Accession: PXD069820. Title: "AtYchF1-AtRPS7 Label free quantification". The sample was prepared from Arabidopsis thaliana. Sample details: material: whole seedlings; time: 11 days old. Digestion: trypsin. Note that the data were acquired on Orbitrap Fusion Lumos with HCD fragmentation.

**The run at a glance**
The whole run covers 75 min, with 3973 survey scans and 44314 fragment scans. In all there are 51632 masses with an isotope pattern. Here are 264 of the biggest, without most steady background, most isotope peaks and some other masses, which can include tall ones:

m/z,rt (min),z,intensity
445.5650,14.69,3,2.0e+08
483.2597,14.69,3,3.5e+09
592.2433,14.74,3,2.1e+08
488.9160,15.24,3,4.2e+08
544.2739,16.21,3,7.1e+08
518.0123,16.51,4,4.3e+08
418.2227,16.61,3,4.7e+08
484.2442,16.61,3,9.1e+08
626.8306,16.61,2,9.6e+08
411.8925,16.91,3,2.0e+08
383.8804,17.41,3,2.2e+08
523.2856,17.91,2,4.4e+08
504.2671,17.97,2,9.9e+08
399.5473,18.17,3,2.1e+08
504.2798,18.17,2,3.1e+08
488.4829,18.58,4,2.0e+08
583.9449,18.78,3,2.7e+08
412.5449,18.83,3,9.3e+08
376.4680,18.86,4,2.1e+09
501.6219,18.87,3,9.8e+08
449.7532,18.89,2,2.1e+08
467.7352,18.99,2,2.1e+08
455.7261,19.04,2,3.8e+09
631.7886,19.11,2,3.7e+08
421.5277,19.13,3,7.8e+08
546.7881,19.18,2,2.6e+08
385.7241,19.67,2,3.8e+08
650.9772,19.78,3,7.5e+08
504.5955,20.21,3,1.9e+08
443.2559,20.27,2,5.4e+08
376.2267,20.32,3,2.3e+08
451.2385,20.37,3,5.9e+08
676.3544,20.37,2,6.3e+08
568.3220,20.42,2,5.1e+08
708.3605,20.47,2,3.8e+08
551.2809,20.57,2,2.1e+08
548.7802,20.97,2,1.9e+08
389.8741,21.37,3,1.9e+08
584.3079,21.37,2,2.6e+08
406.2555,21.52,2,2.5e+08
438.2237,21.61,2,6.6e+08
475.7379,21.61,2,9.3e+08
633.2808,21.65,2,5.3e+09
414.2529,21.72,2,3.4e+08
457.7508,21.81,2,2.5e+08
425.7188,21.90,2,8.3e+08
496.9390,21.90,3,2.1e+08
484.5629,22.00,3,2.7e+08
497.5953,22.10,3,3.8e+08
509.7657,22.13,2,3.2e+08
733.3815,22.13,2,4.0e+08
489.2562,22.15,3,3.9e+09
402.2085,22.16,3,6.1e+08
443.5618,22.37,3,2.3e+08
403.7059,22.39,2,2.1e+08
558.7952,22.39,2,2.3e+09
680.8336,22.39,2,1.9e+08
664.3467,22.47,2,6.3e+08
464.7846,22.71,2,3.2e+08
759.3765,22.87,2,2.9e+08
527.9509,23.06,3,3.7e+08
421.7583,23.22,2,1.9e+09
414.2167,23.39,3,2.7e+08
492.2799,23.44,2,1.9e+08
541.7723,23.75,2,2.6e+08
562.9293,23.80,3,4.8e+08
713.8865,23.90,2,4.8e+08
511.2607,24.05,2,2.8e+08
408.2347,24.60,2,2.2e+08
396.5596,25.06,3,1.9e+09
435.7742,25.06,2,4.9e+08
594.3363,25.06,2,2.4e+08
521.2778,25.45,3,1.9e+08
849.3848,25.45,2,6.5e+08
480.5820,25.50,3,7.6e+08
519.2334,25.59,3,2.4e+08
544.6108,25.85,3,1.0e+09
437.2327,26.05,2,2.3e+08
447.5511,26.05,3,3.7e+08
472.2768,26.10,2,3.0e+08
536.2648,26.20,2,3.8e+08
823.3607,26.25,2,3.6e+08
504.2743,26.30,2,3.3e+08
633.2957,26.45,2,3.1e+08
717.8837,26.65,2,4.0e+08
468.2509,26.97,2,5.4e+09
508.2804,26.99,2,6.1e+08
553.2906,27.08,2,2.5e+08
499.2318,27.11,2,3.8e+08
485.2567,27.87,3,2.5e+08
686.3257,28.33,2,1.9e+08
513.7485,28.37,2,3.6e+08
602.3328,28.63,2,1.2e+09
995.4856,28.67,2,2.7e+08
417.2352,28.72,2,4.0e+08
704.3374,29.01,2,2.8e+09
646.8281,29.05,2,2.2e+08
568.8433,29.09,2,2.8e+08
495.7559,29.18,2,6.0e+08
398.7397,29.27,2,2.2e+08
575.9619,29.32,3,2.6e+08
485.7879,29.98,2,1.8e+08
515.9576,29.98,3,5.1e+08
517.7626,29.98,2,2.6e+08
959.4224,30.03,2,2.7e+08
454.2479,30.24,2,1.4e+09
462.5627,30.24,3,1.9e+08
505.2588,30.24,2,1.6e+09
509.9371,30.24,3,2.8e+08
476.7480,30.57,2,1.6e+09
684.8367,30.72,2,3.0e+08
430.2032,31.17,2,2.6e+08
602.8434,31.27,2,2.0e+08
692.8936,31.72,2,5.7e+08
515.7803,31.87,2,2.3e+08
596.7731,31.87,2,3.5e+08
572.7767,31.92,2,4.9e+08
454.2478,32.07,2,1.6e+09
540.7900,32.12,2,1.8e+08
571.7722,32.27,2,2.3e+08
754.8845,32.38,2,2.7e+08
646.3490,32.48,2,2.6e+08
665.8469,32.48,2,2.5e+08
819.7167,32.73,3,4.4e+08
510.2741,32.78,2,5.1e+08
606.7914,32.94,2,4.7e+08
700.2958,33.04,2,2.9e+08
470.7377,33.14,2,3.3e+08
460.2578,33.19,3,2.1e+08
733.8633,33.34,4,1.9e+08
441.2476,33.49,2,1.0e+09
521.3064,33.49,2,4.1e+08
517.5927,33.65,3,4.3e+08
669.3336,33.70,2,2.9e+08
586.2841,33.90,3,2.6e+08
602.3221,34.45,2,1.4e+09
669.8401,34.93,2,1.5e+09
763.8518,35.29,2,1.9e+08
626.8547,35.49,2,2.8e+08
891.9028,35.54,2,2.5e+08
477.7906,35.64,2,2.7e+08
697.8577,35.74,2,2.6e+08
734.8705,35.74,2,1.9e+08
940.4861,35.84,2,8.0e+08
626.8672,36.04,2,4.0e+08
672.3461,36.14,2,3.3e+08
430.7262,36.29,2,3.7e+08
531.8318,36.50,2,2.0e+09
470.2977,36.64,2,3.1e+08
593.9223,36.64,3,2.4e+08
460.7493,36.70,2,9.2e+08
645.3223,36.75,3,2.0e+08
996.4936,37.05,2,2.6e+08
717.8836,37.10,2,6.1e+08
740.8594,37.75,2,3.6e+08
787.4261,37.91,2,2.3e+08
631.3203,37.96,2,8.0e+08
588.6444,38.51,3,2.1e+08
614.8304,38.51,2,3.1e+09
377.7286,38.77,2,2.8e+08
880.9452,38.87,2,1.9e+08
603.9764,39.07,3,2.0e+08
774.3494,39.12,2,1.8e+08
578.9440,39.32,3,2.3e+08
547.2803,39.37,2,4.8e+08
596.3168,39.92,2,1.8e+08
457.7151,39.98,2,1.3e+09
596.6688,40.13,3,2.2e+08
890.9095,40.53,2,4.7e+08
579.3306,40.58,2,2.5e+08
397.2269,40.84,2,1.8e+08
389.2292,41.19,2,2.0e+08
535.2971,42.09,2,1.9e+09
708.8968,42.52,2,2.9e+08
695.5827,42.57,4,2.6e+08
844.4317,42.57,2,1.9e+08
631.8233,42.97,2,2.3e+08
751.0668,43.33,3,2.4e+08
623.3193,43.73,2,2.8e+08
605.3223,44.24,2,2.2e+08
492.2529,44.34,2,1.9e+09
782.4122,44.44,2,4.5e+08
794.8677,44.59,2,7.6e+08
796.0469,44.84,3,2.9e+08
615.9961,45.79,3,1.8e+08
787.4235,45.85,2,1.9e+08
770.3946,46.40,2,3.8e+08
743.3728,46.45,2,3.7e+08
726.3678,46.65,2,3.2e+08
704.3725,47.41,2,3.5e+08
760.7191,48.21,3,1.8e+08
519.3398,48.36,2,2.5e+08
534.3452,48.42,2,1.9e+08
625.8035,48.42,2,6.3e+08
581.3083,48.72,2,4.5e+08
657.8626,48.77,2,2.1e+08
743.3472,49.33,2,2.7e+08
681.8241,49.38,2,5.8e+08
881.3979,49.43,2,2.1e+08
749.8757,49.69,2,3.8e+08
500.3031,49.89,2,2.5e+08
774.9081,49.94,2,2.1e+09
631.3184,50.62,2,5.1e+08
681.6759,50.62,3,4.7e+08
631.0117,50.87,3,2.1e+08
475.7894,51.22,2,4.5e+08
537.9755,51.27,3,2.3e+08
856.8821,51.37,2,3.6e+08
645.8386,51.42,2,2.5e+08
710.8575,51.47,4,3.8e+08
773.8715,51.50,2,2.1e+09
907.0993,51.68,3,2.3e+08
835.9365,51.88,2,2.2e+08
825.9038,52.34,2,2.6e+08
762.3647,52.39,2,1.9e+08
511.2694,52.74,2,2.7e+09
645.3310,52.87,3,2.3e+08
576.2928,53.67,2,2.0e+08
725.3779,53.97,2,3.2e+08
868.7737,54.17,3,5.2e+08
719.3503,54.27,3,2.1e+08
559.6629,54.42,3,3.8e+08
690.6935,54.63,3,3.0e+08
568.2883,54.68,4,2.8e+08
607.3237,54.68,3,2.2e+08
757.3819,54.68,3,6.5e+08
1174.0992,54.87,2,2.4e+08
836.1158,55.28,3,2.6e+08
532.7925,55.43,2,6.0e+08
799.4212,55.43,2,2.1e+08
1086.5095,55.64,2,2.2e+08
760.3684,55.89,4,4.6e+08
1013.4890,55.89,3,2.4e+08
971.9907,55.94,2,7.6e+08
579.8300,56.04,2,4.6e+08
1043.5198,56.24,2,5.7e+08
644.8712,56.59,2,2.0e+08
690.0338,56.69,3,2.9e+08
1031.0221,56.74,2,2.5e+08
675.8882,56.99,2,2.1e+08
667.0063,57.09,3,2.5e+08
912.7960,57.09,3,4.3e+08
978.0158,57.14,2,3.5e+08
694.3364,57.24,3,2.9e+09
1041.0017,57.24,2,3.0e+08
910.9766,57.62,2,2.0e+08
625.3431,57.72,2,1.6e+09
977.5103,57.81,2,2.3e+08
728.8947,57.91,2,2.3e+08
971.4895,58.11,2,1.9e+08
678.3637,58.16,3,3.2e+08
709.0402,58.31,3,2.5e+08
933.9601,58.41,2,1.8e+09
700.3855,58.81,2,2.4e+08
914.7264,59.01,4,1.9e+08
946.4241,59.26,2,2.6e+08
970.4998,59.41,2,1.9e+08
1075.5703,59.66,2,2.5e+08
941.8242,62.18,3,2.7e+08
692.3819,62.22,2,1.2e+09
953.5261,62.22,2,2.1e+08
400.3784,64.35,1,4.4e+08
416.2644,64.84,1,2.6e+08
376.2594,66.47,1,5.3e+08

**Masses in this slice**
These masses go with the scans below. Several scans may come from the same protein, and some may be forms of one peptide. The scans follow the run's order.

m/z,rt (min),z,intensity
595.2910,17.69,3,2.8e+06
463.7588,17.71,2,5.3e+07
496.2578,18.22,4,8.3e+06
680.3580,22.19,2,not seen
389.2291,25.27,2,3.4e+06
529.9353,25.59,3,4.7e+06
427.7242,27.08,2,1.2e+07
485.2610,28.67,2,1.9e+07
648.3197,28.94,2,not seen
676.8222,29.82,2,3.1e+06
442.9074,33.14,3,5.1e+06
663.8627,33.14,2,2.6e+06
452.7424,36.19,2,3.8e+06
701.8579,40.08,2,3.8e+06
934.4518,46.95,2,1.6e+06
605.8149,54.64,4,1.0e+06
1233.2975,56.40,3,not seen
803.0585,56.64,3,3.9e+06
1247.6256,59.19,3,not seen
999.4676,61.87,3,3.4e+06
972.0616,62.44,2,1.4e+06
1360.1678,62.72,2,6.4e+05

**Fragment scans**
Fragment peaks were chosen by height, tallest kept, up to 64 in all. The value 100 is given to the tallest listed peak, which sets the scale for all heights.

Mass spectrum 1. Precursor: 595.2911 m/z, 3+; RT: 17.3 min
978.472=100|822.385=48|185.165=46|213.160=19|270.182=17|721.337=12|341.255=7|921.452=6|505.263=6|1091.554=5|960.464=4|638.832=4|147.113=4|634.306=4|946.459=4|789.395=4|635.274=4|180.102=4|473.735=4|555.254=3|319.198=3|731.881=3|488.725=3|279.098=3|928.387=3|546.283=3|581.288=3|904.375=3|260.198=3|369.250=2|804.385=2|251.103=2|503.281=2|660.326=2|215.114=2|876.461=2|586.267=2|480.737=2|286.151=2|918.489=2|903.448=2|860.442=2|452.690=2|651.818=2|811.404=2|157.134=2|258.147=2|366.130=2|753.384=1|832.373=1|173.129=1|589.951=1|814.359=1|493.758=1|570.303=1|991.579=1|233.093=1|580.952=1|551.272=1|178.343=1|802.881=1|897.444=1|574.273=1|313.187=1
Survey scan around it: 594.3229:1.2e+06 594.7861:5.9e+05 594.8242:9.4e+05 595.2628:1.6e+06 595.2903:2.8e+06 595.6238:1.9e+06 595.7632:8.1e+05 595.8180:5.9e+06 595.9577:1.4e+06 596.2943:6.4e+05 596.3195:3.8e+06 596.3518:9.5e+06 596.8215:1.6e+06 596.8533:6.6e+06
Putative IDs: not identified

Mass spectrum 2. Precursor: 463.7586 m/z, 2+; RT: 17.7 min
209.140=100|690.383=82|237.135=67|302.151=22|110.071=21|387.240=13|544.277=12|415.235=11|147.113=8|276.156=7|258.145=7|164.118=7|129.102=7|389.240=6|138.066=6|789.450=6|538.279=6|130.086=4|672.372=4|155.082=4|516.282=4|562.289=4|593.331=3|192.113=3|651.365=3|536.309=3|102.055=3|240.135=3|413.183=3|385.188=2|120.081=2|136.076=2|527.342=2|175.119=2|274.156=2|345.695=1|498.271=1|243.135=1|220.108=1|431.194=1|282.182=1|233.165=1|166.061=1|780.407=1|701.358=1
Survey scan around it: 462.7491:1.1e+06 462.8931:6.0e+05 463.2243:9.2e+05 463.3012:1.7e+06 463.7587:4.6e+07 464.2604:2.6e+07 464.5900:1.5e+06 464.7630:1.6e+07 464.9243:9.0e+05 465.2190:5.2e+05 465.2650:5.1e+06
Putative IDs: {"HVPGFIEK": 0.99}
Source protein: Peroxiredoxin-2B (PRXIIB, Q9XEX2)
Annotation: a2 = 209.140; y6 = 690.383; b2 = 237.135; PGF internal = 302.151; H immonium = 110.071; PGFIE internal = 544.277; PGFI internal = 415.235; y1 = 147.113; y2 = 276.156; y2-H2O = 258.145; y1-H2O = 129.102; y3 = 389.240; y7 = 789.450; b5 = 538.279; y1-NH3 = 130.086; y6-H2O = 672.372; PG internal = 155.082; y5 = 593.331; b6 = 651.365; y4 = 536.309; E immonium = 102.055; F immonium = 120.081; y6++ = 345.695; IE internal = 243.135; b7 = 780.407

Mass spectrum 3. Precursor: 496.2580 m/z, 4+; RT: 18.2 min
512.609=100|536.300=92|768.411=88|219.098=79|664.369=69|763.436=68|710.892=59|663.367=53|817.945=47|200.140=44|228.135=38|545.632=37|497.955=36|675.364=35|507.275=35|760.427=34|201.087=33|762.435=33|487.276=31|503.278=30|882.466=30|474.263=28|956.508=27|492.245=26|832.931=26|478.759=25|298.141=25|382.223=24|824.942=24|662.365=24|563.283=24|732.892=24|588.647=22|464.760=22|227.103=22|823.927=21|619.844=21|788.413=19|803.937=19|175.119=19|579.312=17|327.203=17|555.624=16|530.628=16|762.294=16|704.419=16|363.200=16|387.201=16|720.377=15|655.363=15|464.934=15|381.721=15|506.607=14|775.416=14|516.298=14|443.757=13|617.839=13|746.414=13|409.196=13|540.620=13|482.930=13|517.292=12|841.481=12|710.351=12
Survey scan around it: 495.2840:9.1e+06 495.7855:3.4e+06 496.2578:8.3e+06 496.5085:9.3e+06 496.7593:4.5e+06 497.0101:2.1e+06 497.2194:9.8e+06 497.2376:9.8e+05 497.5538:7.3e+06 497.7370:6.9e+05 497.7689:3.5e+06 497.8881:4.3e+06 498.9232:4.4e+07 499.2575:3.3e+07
Putative IDs: {"DHRPISLHGPKPEAVEAE": 0.90}
Source protein: NADH dehydrogenase [ubiquinone] 1 beta subcomplex subunit 10-B (At3g18410, Q94C12)
Annotation: b14+++ = 512.609; b14++ = 768.411; y2 = 219.098; b15++ = 817.945; b15+++ = 545.632; b9++ = 507.275; y2-H2O = 201.087; b16++ = 882.466; b8 = 956.508; b8++ = 478.759; PEA internal = 298.141; b13++ = 732.892; b16+++ = 588.647; b11++ = 619.844; b3 = 409.196
Likely co-fragmented peptide: EDDKYEFAESTR, 3+, precursor 497.22. Ions: y1 = 175.119; y3 = 363.200; y4 = 492.245; y5 = 563.283; y6 = 710.351

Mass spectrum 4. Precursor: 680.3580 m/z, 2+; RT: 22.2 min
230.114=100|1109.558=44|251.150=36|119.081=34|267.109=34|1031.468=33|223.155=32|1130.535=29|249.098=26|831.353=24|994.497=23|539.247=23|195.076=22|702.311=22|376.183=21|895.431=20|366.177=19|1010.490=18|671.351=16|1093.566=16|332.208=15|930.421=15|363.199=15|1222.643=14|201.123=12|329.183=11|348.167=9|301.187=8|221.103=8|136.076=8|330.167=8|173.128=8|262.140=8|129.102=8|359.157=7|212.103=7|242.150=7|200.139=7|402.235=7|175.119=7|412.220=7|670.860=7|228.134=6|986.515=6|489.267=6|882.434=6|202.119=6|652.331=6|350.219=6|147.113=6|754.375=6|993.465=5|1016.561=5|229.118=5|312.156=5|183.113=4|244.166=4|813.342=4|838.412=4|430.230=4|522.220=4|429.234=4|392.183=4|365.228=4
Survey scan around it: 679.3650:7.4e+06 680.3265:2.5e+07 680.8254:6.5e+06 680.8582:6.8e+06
Putative IDs: {"HLVQQYLDSTR": 0.99}
Source protein: NADH dehydrogenase [ubiquinone] 1 beta subcomplex subunit 10-B (At3g18410, Q94C12)
Annotation: y9 = 1109.558; b2 = 251.150; a2 = 223.155; y8 = 1010.490; parent-H2O++ = 671.351; b3-H2O = 332.208; y3 = 363.199; y10 = 1222.643; Y immonium = 136.076; y1 = 175.119; y7 = 882.434; b3 = 350.219; y6 = 754.375; y8-NH3 = 993.465; YLD internal = 392.183
Likely co-fragmented peptide: TQVTVEYYNDK, 2+, precursor 680.33. Ions: y1 = 147.113; b2 = 230.114; y2 = 262.140; b3 = 329.183; y3 = 376.183; b4 = 430.230; y4 = 539.247; y5 = 702.311; y6 = 831.353; y7 = 930.421; y8 = 1031.468; y9 = 1130.535

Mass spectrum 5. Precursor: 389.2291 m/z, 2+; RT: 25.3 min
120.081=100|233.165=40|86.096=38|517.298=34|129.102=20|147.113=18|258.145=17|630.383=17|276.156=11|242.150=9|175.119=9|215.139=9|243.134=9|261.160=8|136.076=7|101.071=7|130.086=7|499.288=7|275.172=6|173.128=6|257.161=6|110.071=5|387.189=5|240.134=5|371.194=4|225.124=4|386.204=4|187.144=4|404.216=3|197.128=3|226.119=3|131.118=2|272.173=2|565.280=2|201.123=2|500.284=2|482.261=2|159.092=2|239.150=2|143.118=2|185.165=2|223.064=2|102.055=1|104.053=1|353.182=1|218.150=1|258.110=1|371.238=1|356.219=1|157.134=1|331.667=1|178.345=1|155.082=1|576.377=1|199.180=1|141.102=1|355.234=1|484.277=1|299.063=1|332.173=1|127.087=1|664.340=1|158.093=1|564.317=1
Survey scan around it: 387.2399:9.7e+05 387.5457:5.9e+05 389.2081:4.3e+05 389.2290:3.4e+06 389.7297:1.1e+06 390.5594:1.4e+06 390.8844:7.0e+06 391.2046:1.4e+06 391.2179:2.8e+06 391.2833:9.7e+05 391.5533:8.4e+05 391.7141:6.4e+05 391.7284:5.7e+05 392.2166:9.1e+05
Putative IDs: {"FLLEGAK": 0.98}
Source protein: Adenine DNA glycosylase (MYH, F4JRF4)
Annotation: F immonium = 120.081; a2 = 233.165; L/I immonium = 86.096; y5 = 517.298; y1-H2O = 129.102; y1 = 147.113; y3-NH3 = 258.145; y6 = 630.383; LE-CO internal = 215.139; LE internal = 243.134; b2 = 261.160; y1-NH3 = 130.086; y5-H2O = 499.288; y3 = 275.172; y3-H2O = 257.161; y4-NH3 = 387.189; LEGA internal = 371.194; LE-H2O internal = 225.124; y4-H2O = 386.204; y4 = 404.216; y2-NH3 = 201.123; E immonium = 102.055; y2 = 218.150; EGA internal = 258.110; LLE internal = 356.219

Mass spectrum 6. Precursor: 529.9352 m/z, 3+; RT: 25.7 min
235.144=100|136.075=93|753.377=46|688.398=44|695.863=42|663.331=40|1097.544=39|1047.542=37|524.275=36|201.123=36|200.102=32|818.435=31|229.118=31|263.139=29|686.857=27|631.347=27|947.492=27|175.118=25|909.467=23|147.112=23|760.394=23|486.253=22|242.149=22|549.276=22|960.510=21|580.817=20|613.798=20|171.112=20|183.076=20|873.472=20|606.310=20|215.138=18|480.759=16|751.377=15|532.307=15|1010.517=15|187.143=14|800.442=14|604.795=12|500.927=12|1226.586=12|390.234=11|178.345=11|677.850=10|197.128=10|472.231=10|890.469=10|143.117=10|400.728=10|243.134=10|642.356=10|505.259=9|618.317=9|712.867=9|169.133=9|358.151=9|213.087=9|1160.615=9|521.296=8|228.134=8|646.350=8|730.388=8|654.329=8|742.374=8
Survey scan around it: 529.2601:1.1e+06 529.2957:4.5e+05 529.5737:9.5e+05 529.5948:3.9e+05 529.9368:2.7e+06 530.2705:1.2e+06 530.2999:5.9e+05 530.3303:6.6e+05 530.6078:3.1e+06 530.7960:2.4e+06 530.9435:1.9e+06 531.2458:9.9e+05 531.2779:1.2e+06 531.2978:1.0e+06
Putative IDs: {"YVVESTGVFTDKDK": 0.99}
Source protein: Glyceraldehyde-3-phosphate dehydrogenase GAPC1, cytosolic (GAPC1, P25858)
Annotation: a2 = 235.144; Y immonium = 136.075; y6 = 753.377; y12++ = 663.331; y10 = 1097.544; b2 = 263.139; y8 = 909.467; y1 = 147.112; y10++ = 549.276; y11++ = 613.798; y5 = 606.310; y9 = 1010.517; y11-H2O++ = 604.795; y11 = 1226.586; y3 = 390.234; y4 = 505.259; y13++ = 712.867; y12-H2O++ = 654.329

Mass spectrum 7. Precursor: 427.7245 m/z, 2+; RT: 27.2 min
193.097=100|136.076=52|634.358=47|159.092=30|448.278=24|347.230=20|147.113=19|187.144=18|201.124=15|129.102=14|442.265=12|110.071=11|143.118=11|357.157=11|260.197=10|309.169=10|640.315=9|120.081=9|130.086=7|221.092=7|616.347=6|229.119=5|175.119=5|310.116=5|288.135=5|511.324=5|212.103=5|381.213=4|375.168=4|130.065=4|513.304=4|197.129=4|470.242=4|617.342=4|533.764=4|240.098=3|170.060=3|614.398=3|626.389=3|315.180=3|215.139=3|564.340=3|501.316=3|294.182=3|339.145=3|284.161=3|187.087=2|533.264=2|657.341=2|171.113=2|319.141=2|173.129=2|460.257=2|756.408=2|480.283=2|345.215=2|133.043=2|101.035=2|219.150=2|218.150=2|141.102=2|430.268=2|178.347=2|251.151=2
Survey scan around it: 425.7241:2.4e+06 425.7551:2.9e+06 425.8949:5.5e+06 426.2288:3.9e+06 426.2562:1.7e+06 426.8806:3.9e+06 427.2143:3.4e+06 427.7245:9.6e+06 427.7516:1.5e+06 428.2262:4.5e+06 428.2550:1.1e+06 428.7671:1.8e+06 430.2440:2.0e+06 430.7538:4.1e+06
Putative IDs: {"TLC(cam)VSFK": 0.90, "GYWTSLK": 0.05}
The evidence is split between these peptides.
Source protein: Histidine-containing phosphotransfer protein 2 (AHP2, Q9ZNV8)
Annotation (top candidate): y1 = 147.113; a2 = 187.144; y1-H2O = 129.102; b3-H2O = 357.157; y5 = 640.315; F immonium = 120.081; y1-NH3 = 130.086; y3 = 381.213; b3 = 375.168; b2-H2O = 197.129; b2 = 215.139; y2 = 294.182; y4 = 480.283; C(cam) immonium = 133.043
Likely co-fragmented peptide: DLLAPPTK, 2+, precursor 427.75. Ions: b2 = 229.119; y3 = 345.215; y4 = 442.265; y5 = 513.304; y6 = 626.389

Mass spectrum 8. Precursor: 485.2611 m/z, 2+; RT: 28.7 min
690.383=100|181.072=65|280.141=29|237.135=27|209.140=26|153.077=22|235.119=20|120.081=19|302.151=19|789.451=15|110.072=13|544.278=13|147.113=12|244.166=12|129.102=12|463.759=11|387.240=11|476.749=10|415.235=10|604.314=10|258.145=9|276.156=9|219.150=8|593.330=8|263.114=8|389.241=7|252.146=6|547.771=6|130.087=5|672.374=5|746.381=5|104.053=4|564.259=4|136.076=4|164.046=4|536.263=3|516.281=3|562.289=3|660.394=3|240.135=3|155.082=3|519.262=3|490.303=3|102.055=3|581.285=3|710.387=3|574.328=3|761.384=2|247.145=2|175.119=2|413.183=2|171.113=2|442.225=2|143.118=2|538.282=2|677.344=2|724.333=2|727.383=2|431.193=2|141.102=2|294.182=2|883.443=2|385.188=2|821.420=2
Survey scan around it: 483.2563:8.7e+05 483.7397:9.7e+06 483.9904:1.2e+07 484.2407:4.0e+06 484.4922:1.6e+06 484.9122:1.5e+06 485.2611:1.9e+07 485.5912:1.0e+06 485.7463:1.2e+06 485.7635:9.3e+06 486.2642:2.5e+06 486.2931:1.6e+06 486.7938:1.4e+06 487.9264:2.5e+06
Against scan 2, this peptide measures about 43.00 Da heavier. Recurring here: that scan's y1, y2, y3, y5, y6 and y7. Shifted by that mass: that scan's b2 to 280.141, b5 to 581.285.
Putative IDs: {"(carb)-HVPGFIEK": 0.90}
Source protein: Peroxiredoxin-2B (PRXIIB, Q9XEX2)
Annotation: y6 = 690.383; b1 = 181.072; b2 = 280.141; a1 = 153.077; F immonium = 120.081; PGF internal = 302.151; y7 = 789.451; H immonium = 110.072; PGFIE internal = 544.278; y1 = 147.113; y1-H2O = 129.102; parent-NH3++ = 476.749; PGFI internal = 415.235; y2-H2O = 258.145; y2 = 276.156; y5 = 593.330; y3 = 389.241; a2 = 252.146; y1-NH3 = 130.087; y6-H2O = 672.374; PG internal = 155.082; E immonium = 102.055; b5 = 581.285

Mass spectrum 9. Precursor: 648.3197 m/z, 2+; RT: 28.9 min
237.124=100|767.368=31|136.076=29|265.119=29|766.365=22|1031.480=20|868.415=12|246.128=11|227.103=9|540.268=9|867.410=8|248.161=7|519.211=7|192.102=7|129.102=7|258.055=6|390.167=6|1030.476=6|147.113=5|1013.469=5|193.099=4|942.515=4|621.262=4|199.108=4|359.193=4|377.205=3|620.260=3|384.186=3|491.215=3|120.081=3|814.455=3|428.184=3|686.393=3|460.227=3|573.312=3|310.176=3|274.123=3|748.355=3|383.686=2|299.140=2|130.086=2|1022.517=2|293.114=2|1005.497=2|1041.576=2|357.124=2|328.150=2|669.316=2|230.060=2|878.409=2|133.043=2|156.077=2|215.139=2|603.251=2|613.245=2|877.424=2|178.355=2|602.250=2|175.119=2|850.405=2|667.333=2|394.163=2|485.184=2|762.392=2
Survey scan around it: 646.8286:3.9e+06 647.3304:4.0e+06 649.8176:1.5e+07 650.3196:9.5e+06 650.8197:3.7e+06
Putative IDs: {"C(cam)LQQVDIEYK": 0.90}
Source protein: Histidine-containing phosphotransfer protein 2 (AHP2, Q9ZNV8) (or a close relative)
Annotation: Y immonium = 136.076; a2 = 246.128; y1-H2O = 129.102; y1 = 147.113; y2 = 310.176; b2 = 274.123; y1-NH3 = 130.086; y8 = 1022.517; y8-NH3 = 1005.497; a1 = 133.043; y7-NH3 = 877.424; y5 = 667.333

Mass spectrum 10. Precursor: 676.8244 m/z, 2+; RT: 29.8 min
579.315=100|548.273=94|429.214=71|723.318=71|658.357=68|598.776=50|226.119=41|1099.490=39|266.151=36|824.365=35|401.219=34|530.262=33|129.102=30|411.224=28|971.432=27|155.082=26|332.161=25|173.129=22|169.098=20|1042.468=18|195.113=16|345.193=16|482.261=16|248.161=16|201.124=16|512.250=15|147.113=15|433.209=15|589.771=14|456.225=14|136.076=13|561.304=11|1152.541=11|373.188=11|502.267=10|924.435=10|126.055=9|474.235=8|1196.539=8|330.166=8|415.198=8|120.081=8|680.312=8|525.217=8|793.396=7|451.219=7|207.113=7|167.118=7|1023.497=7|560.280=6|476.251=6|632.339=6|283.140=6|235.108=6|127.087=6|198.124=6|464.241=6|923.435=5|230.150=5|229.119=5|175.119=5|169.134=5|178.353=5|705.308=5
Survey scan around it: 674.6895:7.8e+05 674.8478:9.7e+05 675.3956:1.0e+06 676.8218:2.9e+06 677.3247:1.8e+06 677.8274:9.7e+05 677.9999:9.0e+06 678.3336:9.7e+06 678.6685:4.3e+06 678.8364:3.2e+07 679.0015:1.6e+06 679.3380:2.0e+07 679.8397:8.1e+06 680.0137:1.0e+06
Putative IDs: {"GVPGAFTPTC(cam)SMK": 0.99}
Source protein: Peroxiredoxin-2B (PRXIIB, Q9XEX2)
Annotation: y6 = 723.318; y11++ = 598.776; PGA internal = 226.119; y10 = 1099.490; y7 = 824.365; a2 = 129.102; y8 = 971.432; y9 = 1042.468; y1 = 147.113; y11-H2O++ = 589.771; PGAF internal = 373.188; PGAFT internal = 474.235; y11 = 1196.539; F immonium = 120.081; y4 = 525.217; y6-H2O = 705.308

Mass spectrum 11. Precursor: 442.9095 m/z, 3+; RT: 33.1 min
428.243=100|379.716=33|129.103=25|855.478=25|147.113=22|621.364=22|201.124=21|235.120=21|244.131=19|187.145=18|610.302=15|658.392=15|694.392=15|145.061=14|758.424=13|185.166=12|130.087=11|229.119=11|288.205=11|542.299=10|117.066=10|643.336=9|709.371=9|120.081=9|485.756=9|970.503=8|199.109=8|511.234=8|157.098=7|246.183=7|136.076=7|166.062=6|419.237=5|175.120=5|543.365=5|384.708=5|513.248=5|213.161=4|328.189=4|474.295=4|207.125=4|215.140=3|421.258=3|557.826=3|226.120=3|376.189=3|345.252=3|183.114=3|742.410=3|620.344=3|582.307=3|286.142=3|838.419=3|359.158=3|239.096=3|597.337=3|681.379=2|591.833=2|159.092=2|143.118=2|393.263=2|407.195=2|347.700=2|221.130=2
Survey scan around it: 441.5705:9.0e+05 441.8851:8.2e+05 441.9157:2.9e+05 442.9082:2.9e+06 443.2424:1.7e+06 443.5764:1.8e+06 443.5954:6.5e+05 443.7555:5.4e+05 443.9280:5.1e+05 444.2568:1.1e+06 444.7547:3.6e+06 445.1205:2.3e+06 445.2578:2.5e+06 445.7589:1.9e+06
Putative IDs: {"SGVIDPHFEVVK": 0.90}
Source protein: Anaerobic nitrite reductase AHB2 (AHB2, O24521)
Annotation: y7++ = 428.243; y6++ = 379.716; y1-H2O = 129.103; y7 = 855.478; y1 = 147.113; y5 = 621.364; ID-CO internal = 201.124; PH internal = 235.120; b3 = 244.131; PHFEV internal = 610.302; b2 = 145.061; y6 = 758.424; VI-CO internal = 185.166; y1-NH3 = 130.087; ID internal = 229.119; y9++ = 542.299; a2 = 117.066; PHFEVV internal = 709.371; F immonium = 120.081; y8++ = 485.756; y8 = 970.503; PHFE internal = 511.234; GV internal = 157.098; y2 = 246.183; y7-H2O++ = 419.237; HFEV internal = 513.248; VI internal = 213.161; VID internal = 328.189; y4 = 474.295; PH-CO internal = 207.125; b3-H2O = 226.120; FEV internal = 376.189; y3 = 345.252; y11++ = 620.344; y10++ = 591.833

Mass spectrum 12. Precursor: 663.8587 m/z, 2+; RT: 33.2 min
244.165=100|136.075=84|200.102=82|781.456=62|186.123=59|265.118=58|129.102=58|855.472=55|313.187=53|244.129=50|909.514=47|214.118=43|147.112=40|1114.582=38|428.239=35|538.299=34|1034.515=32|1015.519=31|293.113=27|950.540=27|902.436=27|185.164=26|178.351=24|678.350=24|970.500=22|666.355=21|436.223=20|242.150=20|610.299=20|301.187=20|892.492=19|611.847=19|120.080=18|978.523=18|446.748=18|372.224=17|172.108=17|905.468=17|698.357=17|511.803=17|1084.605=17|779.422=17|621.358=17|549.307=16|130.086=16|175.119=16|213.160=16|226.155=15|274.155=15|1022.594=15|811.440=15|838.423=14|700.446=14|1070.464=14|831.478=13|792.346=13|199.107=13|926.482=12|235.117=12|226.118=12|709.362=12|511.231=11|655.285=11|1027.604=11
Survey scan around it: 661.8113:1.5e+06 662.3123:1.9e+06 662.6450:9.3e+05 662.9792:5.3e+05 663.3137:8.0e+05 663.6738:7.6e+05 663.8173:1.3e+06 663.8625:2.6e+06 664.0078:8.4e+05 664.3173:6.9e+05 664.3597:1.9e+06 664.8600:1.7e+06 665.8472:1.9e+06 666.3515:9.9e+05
The same neutral mass as scan 11, in a different charge state and at about the same time. The peaks in common include that scan's b3, y1, y5, y7, y7++ and y8.
Putative IDs: {"SGVIDPHFEVVK": 0.90}
Source protein: Anaerobic nitrite reductase AHB2 (AHB2, O24521)
Annotation: y1-H2O = 129.102; y7 = 855.472; b3 = 244.129; y1 = 147.112; y7++ = 428.239; y8 = 970.500; F immonium = 120.080; y5 = 621.358; y1-NH3 = 130.086; b3-H2O = 226.118
Likely co-fragmented peptide: NVVIEQSWGAPK, 2+, precursor 664.35. Ions: b2 = 214.118; y2 = 244.165; b3 = 313.187; y4 = 372.224; y8 = 902.436; y9 = 1015.519; y10 = 1114.582

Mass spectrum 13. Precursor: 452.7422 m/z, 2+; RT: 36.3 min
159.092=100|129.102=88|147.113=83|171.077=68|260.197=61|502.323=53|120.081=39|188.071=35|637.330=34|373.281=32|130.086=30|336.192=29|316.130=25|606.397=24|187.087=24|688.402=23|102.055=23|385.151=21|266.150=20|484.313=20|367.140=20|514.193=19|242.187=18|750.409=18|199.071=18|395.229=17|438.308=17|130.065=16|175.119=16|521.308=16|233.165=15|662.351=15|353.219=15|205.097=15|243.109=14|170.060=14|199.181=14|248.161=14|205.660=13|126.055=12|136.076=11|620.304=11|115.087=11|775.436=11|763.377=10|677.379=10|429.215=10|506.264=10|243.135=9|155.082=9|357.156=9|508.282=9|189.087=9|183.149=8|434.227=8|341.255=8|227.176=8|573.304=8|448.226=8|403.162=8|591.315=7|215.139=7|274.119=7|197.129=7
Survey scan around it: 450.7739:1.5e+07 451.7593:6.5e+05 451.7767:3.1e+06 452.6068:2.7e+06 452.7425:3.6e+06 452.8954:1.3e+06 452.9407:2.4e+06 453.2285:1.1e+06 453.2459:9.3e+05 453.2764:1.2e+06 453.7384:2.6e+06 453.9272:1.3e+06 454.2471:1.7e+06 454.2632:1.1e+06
Putative IDs: {"ESWEILK": 0.99}
Source protein: Anaerobic nitrite reductase AHB2 (AHB2, O24521)
Annotation: W immonium = 159.092; y1-H2O = 129.102; y1 = 147.113; y2 = 260.197; y4 = 502.323; y3 = 373.281; y1-NH3 = 130.086; y5-NH3++ = 336.192; y5 = 688.402; a1 = 102.055; b3-H2O = 385.151; y4-H2O = 484.313; b4-H2O = 514.193; b2-H2O = 199.071; y6 = 775.436; WEI internal = 429.215; a2 = 189.087; b3 = 403.162
Likely co-fragmented peptide: LKVPPALNQFTK, 3+, precursor 452.61. Ions: b2 = 242.187; y2 = 248.161; b3 = 341.255; y3 = 395.229; b4 = 438.308; b6 = 606.397; y5 = 637.330

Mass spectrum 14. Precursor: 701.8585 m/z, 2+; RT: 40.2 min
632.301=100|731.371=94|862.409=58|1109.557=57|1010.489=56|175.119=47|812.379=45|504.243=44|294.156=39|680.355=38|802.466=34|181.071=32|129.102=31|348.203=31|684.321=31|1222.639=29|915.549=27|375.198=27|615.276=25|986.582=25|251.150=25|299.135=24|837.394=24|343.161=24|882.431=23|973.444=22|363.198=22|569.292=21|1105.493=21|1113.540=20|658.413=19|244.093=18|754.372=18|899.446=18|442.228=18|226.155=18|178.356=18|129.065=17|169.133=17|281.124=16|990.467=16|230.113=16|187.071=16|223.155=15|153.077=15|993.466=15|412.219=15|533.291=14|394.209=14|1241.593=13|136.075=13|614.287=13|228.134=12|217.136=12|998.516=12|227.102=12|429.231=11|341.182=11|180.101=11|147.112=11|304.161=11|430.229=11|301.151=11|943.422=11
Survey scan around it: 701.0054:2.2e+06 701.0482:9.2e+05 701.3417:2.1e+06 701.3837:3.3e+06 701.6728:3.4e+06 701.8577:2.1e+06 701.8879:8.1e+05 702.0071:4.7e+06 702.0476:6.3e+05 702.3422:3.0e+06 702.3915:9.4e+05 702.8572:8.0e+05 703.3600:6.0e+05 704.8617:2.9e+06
Against scan 4, the neutral mass is about 43.00 Da heavier. Shared peaks include scan 4's y1, y3, y6, y7, y8, y9 and y10. Moved by the same mass: that scan's b2 to 294.156.
Putative IDs: {"(carb)-HLVQQYLDSTR": 0.85}
Source protein: NADH dehydrogenase [ubiquinone] 1 beta subcomplex subunit 10-B (At3g18410, Q94C12)
Annotation: y9 = 1109.557; y8 = 1010.489; y1 = 175.119; b2 = 294.156; b1 = 181.071; y10 = 1222.639; y7 = 882.431; y3 = 363.198; y6 = 754.372; a1 = 153.077; y8-NH3 = 993.466; Y immonium = 136.075

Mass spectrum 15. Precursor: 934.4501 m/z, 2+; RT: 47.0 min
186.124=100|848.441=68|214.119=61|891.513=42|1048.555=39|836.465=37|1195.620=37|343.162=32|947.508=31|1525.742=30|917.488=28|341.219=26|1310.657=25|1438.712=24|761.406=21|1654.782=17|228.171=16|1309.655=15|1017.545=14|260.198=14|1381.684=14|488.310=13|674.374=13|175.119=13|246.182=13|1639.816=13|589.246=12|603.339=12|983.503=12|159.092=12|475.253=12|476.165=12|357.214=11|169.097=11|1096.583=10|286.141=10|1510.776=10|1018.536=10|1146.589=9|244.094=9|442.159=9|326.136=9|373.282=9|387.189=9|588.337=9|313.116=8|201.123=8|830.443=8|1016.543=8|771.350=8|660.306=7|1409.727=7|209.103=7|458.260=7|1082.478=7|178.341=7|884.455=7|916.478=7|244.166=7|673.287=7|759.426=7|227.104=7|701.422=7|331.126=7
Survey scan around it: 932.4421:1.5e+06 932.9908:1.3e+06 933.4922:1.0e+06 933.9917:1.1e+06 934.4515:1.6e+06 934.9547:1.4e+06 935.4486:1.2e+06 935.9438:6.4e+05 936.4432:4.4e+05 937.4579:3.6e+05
Putative IDs: {"NVESGGEFTVSSADDILK": 0.99}
Source protein: Peroxiredoxin-2B (PRXIIB, Q9XEX2)
Annotation: a2 = 186.124; y8 = 848.441; b2 = 214.119; y10 = 1048.555; y11 = 1195.620; b3 = 343.162; y9 = 947.508; y15 = 1525.742; y14 = 1438.712; y7 = 761.406; y16 = 1654.782; y2 = 260.198; y13 = 1381.684; y4 = 488.310; y6 = 674.374; y5 = 603.339; GGE internal = 244.094; b3-NH3 = 326.136; y3 = 373.282; TV internal = 201.123; b7 = 673.287; ESGG internal = 331.126

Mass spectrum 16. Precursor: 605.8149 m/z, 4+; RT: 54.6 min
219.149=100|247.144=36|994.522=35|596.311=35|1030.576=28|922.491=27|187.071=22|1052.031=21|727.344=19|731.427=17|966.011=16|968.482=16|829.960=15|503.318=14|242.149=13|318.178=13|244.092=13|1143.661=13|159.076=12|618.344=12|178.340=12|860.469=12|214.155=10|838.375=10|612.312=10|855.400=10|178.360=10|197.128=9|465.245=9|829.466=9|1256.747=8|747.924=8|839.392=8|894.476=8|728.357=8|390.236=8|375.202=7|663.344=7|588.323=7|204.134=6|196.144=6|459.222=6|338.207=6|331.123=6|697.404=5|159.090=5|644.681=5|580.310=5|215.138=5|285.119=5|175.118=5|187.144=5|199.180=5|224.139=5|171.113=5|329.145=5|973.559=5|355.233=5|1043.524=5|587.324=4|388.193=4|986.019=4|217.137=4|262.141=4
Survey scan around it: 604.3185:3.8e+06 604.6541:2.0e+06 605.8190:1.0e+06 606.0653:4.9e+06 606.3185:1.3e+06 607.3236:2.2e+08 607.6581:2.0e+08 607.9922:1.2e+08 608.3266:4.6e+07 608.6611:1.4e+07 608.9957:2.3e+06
Putative IDs: {"FVADGSGEYTHLLGLELDLKDK": 0.99}
Source protein: Peroxiredoxin-2B (PRXIIB, Q9XEX2) (or a close relative)
Annotation: a2 = 219.149; b2 = 247.144; y18++ = 994.522; y9 = 1030.576; y16++ = 922.491; AD internal = 187.071; y19++ = 1052.031; y6 = 731.427; y17++ = 966.011; y14++ isotope = 829.960; y4 = 503.318; b3 = 318.178; ADG internal = 244.092; y10 = 1143.661; AD-CO internal = 159.076; y5 = 618.344; y7 = 860.469; y14++ = 829.466; y11 = 1256.747; y13++ = 747.924; y3 = 390.236; y18+++ = 663.344; ADGS internal = 331.123; y12++ = 697.404; VA internal = 171.113; y8 = 973.559; y19-NH3++ = 1043.524; y18-NH3++ = 986.019; y2 = 262.141

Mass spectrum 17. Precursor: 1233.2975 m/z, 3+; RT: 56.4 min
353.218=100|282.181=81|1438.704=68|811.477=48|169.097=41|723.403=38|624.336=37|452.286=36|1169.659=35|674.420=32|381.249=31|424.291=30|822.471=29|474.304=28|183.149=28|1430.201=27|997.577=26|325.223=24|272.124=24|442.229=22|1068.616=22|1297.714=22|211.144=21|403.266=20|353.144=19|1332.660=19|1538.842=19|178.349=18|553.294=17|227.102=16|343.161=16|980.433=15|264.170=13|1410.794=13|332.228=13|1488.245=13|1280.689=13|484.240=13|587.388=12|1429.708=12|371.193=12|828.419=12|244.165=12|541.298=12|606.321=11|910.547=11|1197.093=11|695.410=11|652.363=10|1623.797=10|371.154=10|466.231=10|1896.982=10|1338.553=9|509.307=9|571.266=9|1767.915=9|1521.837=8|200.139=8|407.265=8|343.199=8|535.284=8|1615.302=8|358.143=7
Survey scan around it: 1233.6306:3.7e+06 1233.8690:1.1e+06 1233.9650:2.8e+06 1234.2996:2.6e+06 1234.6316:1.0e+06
Putative IDs: {"APIAVGDVVPDGTISFFDENDQLQTASVHSLAAGKK": 0.99}
Source protein: Peroxiredoxin-2B (PRXIIB, Q9XEX2)
Annotation: b4 = 353.218; b3 = 282.181; y27++ = 1438.704; y8 = 811.477; b2 = 169.097; b8 = 723.403; b7 = 624.336; b5 = 452.286; y12 = 1169.659; y7 = 674.420; PIAV internal = 381.249; a5 = 424.291; b9 = 822.471; y5 = 474.304; PI-CO internal = 183.149; y27-NH3++ = 1430.201; y10 = 997.577; a4 = 325.223; VGD internal = 272.124; y11 = 1068.616; y13 = 1297.714; PI internal = 211.144; y4 = 403.266; y25++ = 1332.660; PIAVGD internal = 553.294; AVGD internal = 343.161; b3-H2O = 264.170; y14 = 1410.794; y3 = 332.228; y28++ = 1488.245; y13-NH3 = 1280.689; PDGTI internal = 484.240; y6 = 587.388; y27-H2O++ = 1429.708; VGDV internal = 371.193; b7-H2O = 606.321; y9 = 910.547; y22++ = 1197.093; a8 = 695.410; y31++ = 1623.797; PDGT internal = 371.154; y18 = 1896.982; b6 = 509.307; y17 = 1767.915; y15-NH3 = 1521.837; LQT internal = 343.199

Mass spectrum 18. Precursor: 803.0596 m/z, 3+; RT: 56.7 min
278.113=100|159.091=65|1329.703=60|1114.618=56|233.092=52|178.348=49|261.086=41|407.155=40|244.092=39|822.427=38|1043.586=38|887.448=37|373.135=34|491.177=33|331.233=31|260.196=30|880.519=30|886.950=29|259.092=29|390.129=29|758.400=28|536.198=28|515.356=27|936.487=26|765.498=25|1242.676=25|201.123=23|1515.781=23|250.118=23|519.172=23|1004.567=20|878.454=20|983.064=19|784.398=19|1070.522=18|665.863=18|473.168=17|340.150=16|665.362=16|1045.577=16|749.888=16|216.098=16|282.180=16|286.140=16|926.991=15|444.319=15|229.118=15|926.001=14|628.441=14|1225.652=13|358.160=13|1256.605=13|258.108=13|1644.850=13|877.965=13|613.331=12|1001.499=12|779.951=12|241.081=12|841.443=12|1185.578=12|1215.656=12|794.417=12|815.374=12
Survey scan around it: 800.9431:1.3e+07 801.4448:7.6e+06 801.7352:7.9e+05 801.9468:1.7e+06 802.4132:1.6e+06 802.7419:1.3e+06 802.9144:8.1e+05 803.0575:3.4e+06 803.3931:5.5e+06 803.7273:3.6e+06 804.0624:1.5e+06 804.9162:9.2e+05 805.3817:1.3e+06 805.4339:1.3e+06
Putative IDs: {"YNEEVEGAWSQAYDHLALAIK": 0.99}
Source protein: Anaerobic nitrite reductase AHB2 (AHB2, O24521)
Annotation: b2 = 278.113; W immonium = 159.091; y12 = 1329.703; y10 = 1114.618; b2-NH3 = 261.086; b3 = 407.155; NE internal = 244.092; y15++ = 822.427; y9 = 1043.586; y16++ isotope = 887.448; NEE internal = 373.135; y3 = 331.233; y2 = 260.196; y8 = 880.519; y16++ = 886.950; EE internal = 259.092; b3-NH3 = 390.129; y13++ = 758.400; b4 = 536.198; y5 = 515.356; y17++ = 936.487; y7 = 765.498; y11 = 1242.676; EV-CO internal = 201.123; y13 = 1515.781; a2 = 250.118; b4-NH3 = 519.172; y12++ isotope = 665.863; EEV-H2O internal = 340.150; y12++ = 665.362; y13-NH3++ = 749.888; SQ internal = 216.098; VEG internal = 286.140; y4 = 444.319; EV internal = 229.118; y6 = 628.441; y11-NH3 = 1225.652; EEV internal = 358.160; EGA internal = 258.108; y11-NH3++ = 613.331; EE-H2O internal = 241.081

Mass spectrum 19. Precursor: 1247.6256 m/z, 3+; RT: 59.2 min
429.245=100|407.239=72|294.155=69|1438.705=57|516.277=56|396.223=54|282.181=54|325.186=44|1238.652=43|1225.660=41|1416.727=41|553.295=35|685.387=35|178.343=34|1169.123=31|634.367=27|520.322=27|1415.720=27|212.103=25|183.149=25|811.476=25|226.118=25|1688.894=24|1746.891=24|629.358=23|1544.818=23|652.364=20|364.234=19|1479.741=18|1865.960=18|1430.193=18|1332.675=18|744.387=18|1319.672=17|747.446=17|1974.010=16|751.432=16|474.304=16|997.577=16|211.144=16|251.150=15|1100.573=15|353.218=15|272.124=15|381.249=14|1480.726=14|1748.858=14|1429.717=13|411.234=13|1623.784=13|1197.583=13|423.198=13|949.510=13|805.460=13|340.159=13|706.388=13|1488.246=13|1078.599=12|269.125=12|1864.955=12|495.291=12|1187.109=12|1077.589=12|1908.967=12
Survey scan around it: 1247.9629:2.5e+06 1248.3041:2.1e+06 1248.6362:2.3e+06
Putative IDs: {"(carb)-APIAVGDVVPDGTISFFDENDQLQTASVHSLAAGKK": 0.35}
Source protein: Peroxiredoxin-2B (PRXIIB, Q9XEX2), if the peptide is right
Annotation: y27++ = 1438.705; b4 = 396.223; PIA internal = 282.181; b3 = 325.186; PIAVGD internal = 553.295; b2 = 212.103; y8 = 811.476; y27-NH3++ = 1430.193; y25++ = 1332.675; y5 = 474.304; y10 = 997.577; VGD internal = 272.124; PIAV internal = 381.249; y31++ = 1623.784; y28++ = 1488.246; b5 = 495.291

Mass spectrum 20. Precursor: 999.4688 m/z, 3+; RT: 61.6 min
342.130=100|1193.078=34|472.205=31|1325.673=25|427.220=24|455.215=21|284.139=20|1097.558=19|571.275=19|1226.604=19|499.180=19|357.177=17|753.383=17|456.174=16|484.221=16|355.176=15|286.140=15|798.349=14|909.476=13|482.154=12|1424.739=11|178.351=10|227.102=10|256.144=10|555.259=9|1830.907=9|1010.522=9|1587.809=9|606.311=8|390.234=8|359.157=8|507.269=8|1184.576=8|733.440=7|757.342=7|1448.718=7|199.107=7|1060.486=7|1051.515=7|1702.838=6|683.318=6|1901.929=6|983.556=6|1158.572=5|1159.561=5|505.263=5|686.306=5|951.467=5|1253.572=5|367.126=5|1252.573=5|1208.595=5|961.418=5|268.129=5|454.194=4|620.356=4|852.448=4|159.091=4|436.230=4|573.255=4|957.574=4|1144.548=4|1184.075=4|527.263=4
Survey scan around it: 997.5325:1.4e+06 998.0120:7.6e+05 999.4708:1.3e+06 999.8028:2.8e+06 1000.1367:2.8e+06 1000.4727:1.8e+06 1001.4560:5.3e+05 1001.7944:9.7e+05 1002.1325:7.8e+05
Compared with scan 6, this peptide measures about 1408.60 Da heavier. Shared peaks include that scan's y3, y4, y5, y6, y8, y9, y10 and y11.
Putative IDs: {"(carb)-NPEDIPWAEAGADYVVESTGVFTDKDK": 0.85}
Source protein: Glyceraldehyde-3-phosphate dehydrogenase GAPC1, cytosolic (GAPC1, P25858)
Annotation: PED internal = 342.130; y22++ = 1193.078; y12 = 1325.673; PEDI internal = 455.215; y10 = 1097.558; y11 = 1226.604; b4 = 499.180; y6 = 753.383; PWAE internal = 484.221; y8 = 909.476; b4-NH3 = 482.154; y13 = 1424.739; PWAEA internal = 555.259; y17 = 1830.907; y9 = 1010.522; y14 = 1587.809; y5 = 606.311; y3 = 390.234; DKD internal = 359.157; y22-NH3++ = 1184.576; y20++ = 1051.515; y15 = 1702.838; y18 = 1901.929; y4 = 505.263; y18++ = 951.467; b3-NH3 = 367.126; y11-H2O = 1208.595; y7 = 852.448; W immonium = 159.091; y21++ = 1144.548; y22-H2O++ = 1184.075

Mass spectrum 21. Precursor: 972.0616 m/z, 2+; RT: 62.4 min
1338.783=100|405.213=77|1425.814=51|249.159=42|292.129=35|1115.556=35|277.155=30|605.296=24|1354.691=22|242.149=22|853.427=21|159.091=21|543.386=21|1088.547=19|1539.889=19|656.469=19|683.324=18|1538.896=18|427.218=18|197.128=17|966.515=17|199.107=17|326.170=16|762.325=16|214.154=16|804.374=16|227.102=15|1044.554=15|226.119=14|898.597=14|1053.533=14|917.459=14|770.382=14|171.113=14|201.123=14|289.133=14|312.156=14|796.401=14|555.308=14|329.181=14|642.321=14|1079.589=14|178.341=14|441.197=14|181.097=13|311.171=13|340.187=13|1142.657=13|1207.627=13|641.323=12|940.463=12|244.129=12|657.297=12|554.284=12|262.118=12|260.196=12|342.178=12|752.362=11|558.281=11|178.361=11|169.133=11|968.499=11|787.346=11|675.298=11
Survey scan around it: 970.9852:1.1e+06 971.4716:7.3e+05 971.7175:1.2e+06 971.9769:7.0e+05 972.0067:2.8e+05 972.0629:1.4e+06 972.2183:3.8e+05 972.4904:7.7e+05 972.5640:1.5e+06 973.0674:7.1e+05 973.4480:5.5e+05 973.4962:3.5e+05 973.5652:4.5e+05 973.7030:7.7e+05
Putative IDs: {"LYQLSPVEDLELGLLLK": 0.99}
Source protein: Methylesterase 2 (MES2, O80476)
Annotation: y12 = 1338.783; b3 = 405.213; y13 = 1425.814; a2 = 249.159; b2 = 277.155; y5 = 543.386; y14 isotope = 1539.889; y6 = 656.469; PVEDLE internal = 683.324; y14 = 1538.896; PVE internal = 326.170; y8 = 898.597; QLS internal = 329.181; PVED internal = 441.197; QLS-H2O internal = 311.171; y10 = 1142.657; PVEDL internal = 554.284; y2 = 260.196

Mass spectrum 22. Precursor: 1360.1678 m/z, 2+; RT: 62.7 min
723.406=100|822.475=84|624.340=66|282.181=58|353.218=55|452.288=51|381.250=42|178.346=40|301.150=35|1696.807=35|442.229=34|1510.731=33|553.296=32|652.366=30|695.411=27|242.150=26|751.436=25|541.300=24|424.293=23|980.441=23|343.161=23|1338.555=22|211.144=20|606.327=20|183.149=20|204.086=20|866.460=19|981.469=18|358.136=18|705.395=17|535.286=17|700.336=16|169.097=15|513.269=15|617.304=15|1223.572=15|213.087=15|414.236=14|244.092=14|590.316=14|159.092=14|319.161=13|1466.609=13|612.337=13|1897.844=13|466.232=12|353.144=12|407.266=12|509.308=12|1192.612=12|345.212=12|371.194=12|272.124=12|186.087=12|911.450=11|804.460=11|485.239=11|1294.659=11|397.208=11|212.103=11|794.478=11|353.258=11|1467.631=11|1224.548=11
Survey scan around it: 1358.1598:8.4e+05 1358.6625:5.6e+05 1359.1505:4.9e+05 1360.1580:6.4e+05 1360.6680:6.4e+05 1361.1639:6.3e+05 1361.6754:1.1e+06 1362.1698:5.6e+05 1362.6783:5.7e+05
Against scan 17, the neutral mass is about 978.55 Da lighter. The peaks in common include scan 17's b2, b3, b4, b5, b6, b7, b8 and b9. Moved by the same mass: that scan's y13 to 319.161 (y3 here).
Putative IDs: {"APIAVGDVVPDGTISFFDENDQLQTA": 0.90}
Source protein: Peroxiredoxin-2B (PRXIIB, Q9XEX2)
Annotation: b8 = 723.406; b9 = 822.475; b7 = 624.340; b3 = 282.181; b4 = 353.218; b5 = 452.288; PIAV internal = 381.250; y3-H2O = 301.150; PIAVGD internal = 553.296; a8 = 695.411; a5 = 424.293; AVGD internal = 343.161; b7-H2O = 606.327; NDQ internal = 358.136; b8-H2O = 705.395; b2 = 169.097; y4-H2O = 414.236; y3 = 319.161; y17 = 1897.844; b6 = 509.308; b13 = 1192.612; VGDV internal = 371.194; VGD internal = 272.124; b9-H2O = 804.460; DQLQ internal = 485.239; a9 = 794.478

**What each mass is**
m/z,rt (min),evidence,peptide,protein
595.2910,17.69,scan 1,unlabelled,-
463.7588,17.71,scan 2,HVPGFIEK,PRXIIB
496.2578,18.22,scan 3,DHRPISLHGPKPEAVEAE,At3g18410
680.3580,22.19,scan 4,HLVQQYLDSTR,At3g18410
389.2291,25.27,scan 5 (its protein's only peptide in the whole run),FLLEGAK,MYH (rests on one peptide)
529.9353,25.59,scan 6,YVVESTGVFTDKDK,GAPC1
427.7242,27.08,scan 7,TLC(cam)VSFK,AHP2
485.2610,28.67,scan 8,(carb)-HVPGFIEK,PRXIIB
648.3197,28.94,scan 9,C(cam)LQQVDIEYK,AHP2 (or a close relative)
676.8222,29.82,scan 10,GVPGAFTPTC(cam)SMK,PRXIIB
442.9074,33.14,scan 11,SGVIDPHFEVVK,AHB2
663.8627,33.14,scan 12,SGVIDPHFEVVK,AHB2
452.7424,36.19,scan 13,ESWEILK,AHB2
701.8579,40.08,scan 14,(carb)-HLVQQYLDSTR,At3g18410
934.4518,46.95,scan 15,NVESGGEFTVSSADDILK,PRXIIB
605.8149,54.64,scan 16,FVADGSGEYTHLLGLELDLKDK,PRXIIB (or a close relative)
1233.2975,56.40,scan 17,APIAVGDVVPDGTISFFDENDQLQTASVHSLAAGKK,PRXIIB
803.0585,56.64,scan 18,YNEEVEGAWSQAYDHLALAIK,AHB2
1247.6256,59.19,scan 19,(carb)-APIAVGDVVPDGTISFFDENDQLQTASVHSLAAGKK (only a guess),"PRXIIB, if the peptide is right"
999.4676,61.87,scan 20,(carb)-NPEDIPWAEAGADYVVESTGVFTDKDK,GAPC1
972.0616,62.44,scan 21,LYQLSPVEDLELGLLLK,MES2
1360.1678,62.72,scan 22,APIAVGDVVPDGTISFFDENDQLQTA,PRXIIB

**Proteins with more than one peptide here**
- Scans 2, 8, 10, 15, 16, 17 and 22: 6 peptides of Peroxiredoxin-2B (PRXIIB, Q9XEX2). These scans cover residues 2-37, 42-62, 100-121 and 143-160 of its 162 residues. 1 of the peptides could also come from a close relative. Scan 19 may belong here too.
- Scans 3, 4 and 14: 2 peptides of NADH dehydrogenase [ubiquinone] 1 beta subcomplex subunit 10-B (At3g18410, Q94C12). These scans cover residues 72-82 and 89-106 of its 106 residues.
- Scans 6 and 20: 2 peptides of Glyceraldehyde-3-phosphate dehydrogenase GAPC1, cytosolic (GAPC1, P25858). These scans cover residues 85-111 of its 338 residues.
- Scans 7 and 9: 2 peptides of Histidine-containing phosphotransfer protein 2 (AHP2, Q9ZNV8). These scans cover residues 98-104 and 118-127 of its 156 residues. 1 of the peptides could also come from a close relative.
- Scans 11, 12, 13 and 18: 3 peptides of Anaerobic nitrite reductase AHB2 (AHB2, O24521). These scans cover residues 16-22, 104-115 and 130-150 of its 158 residues.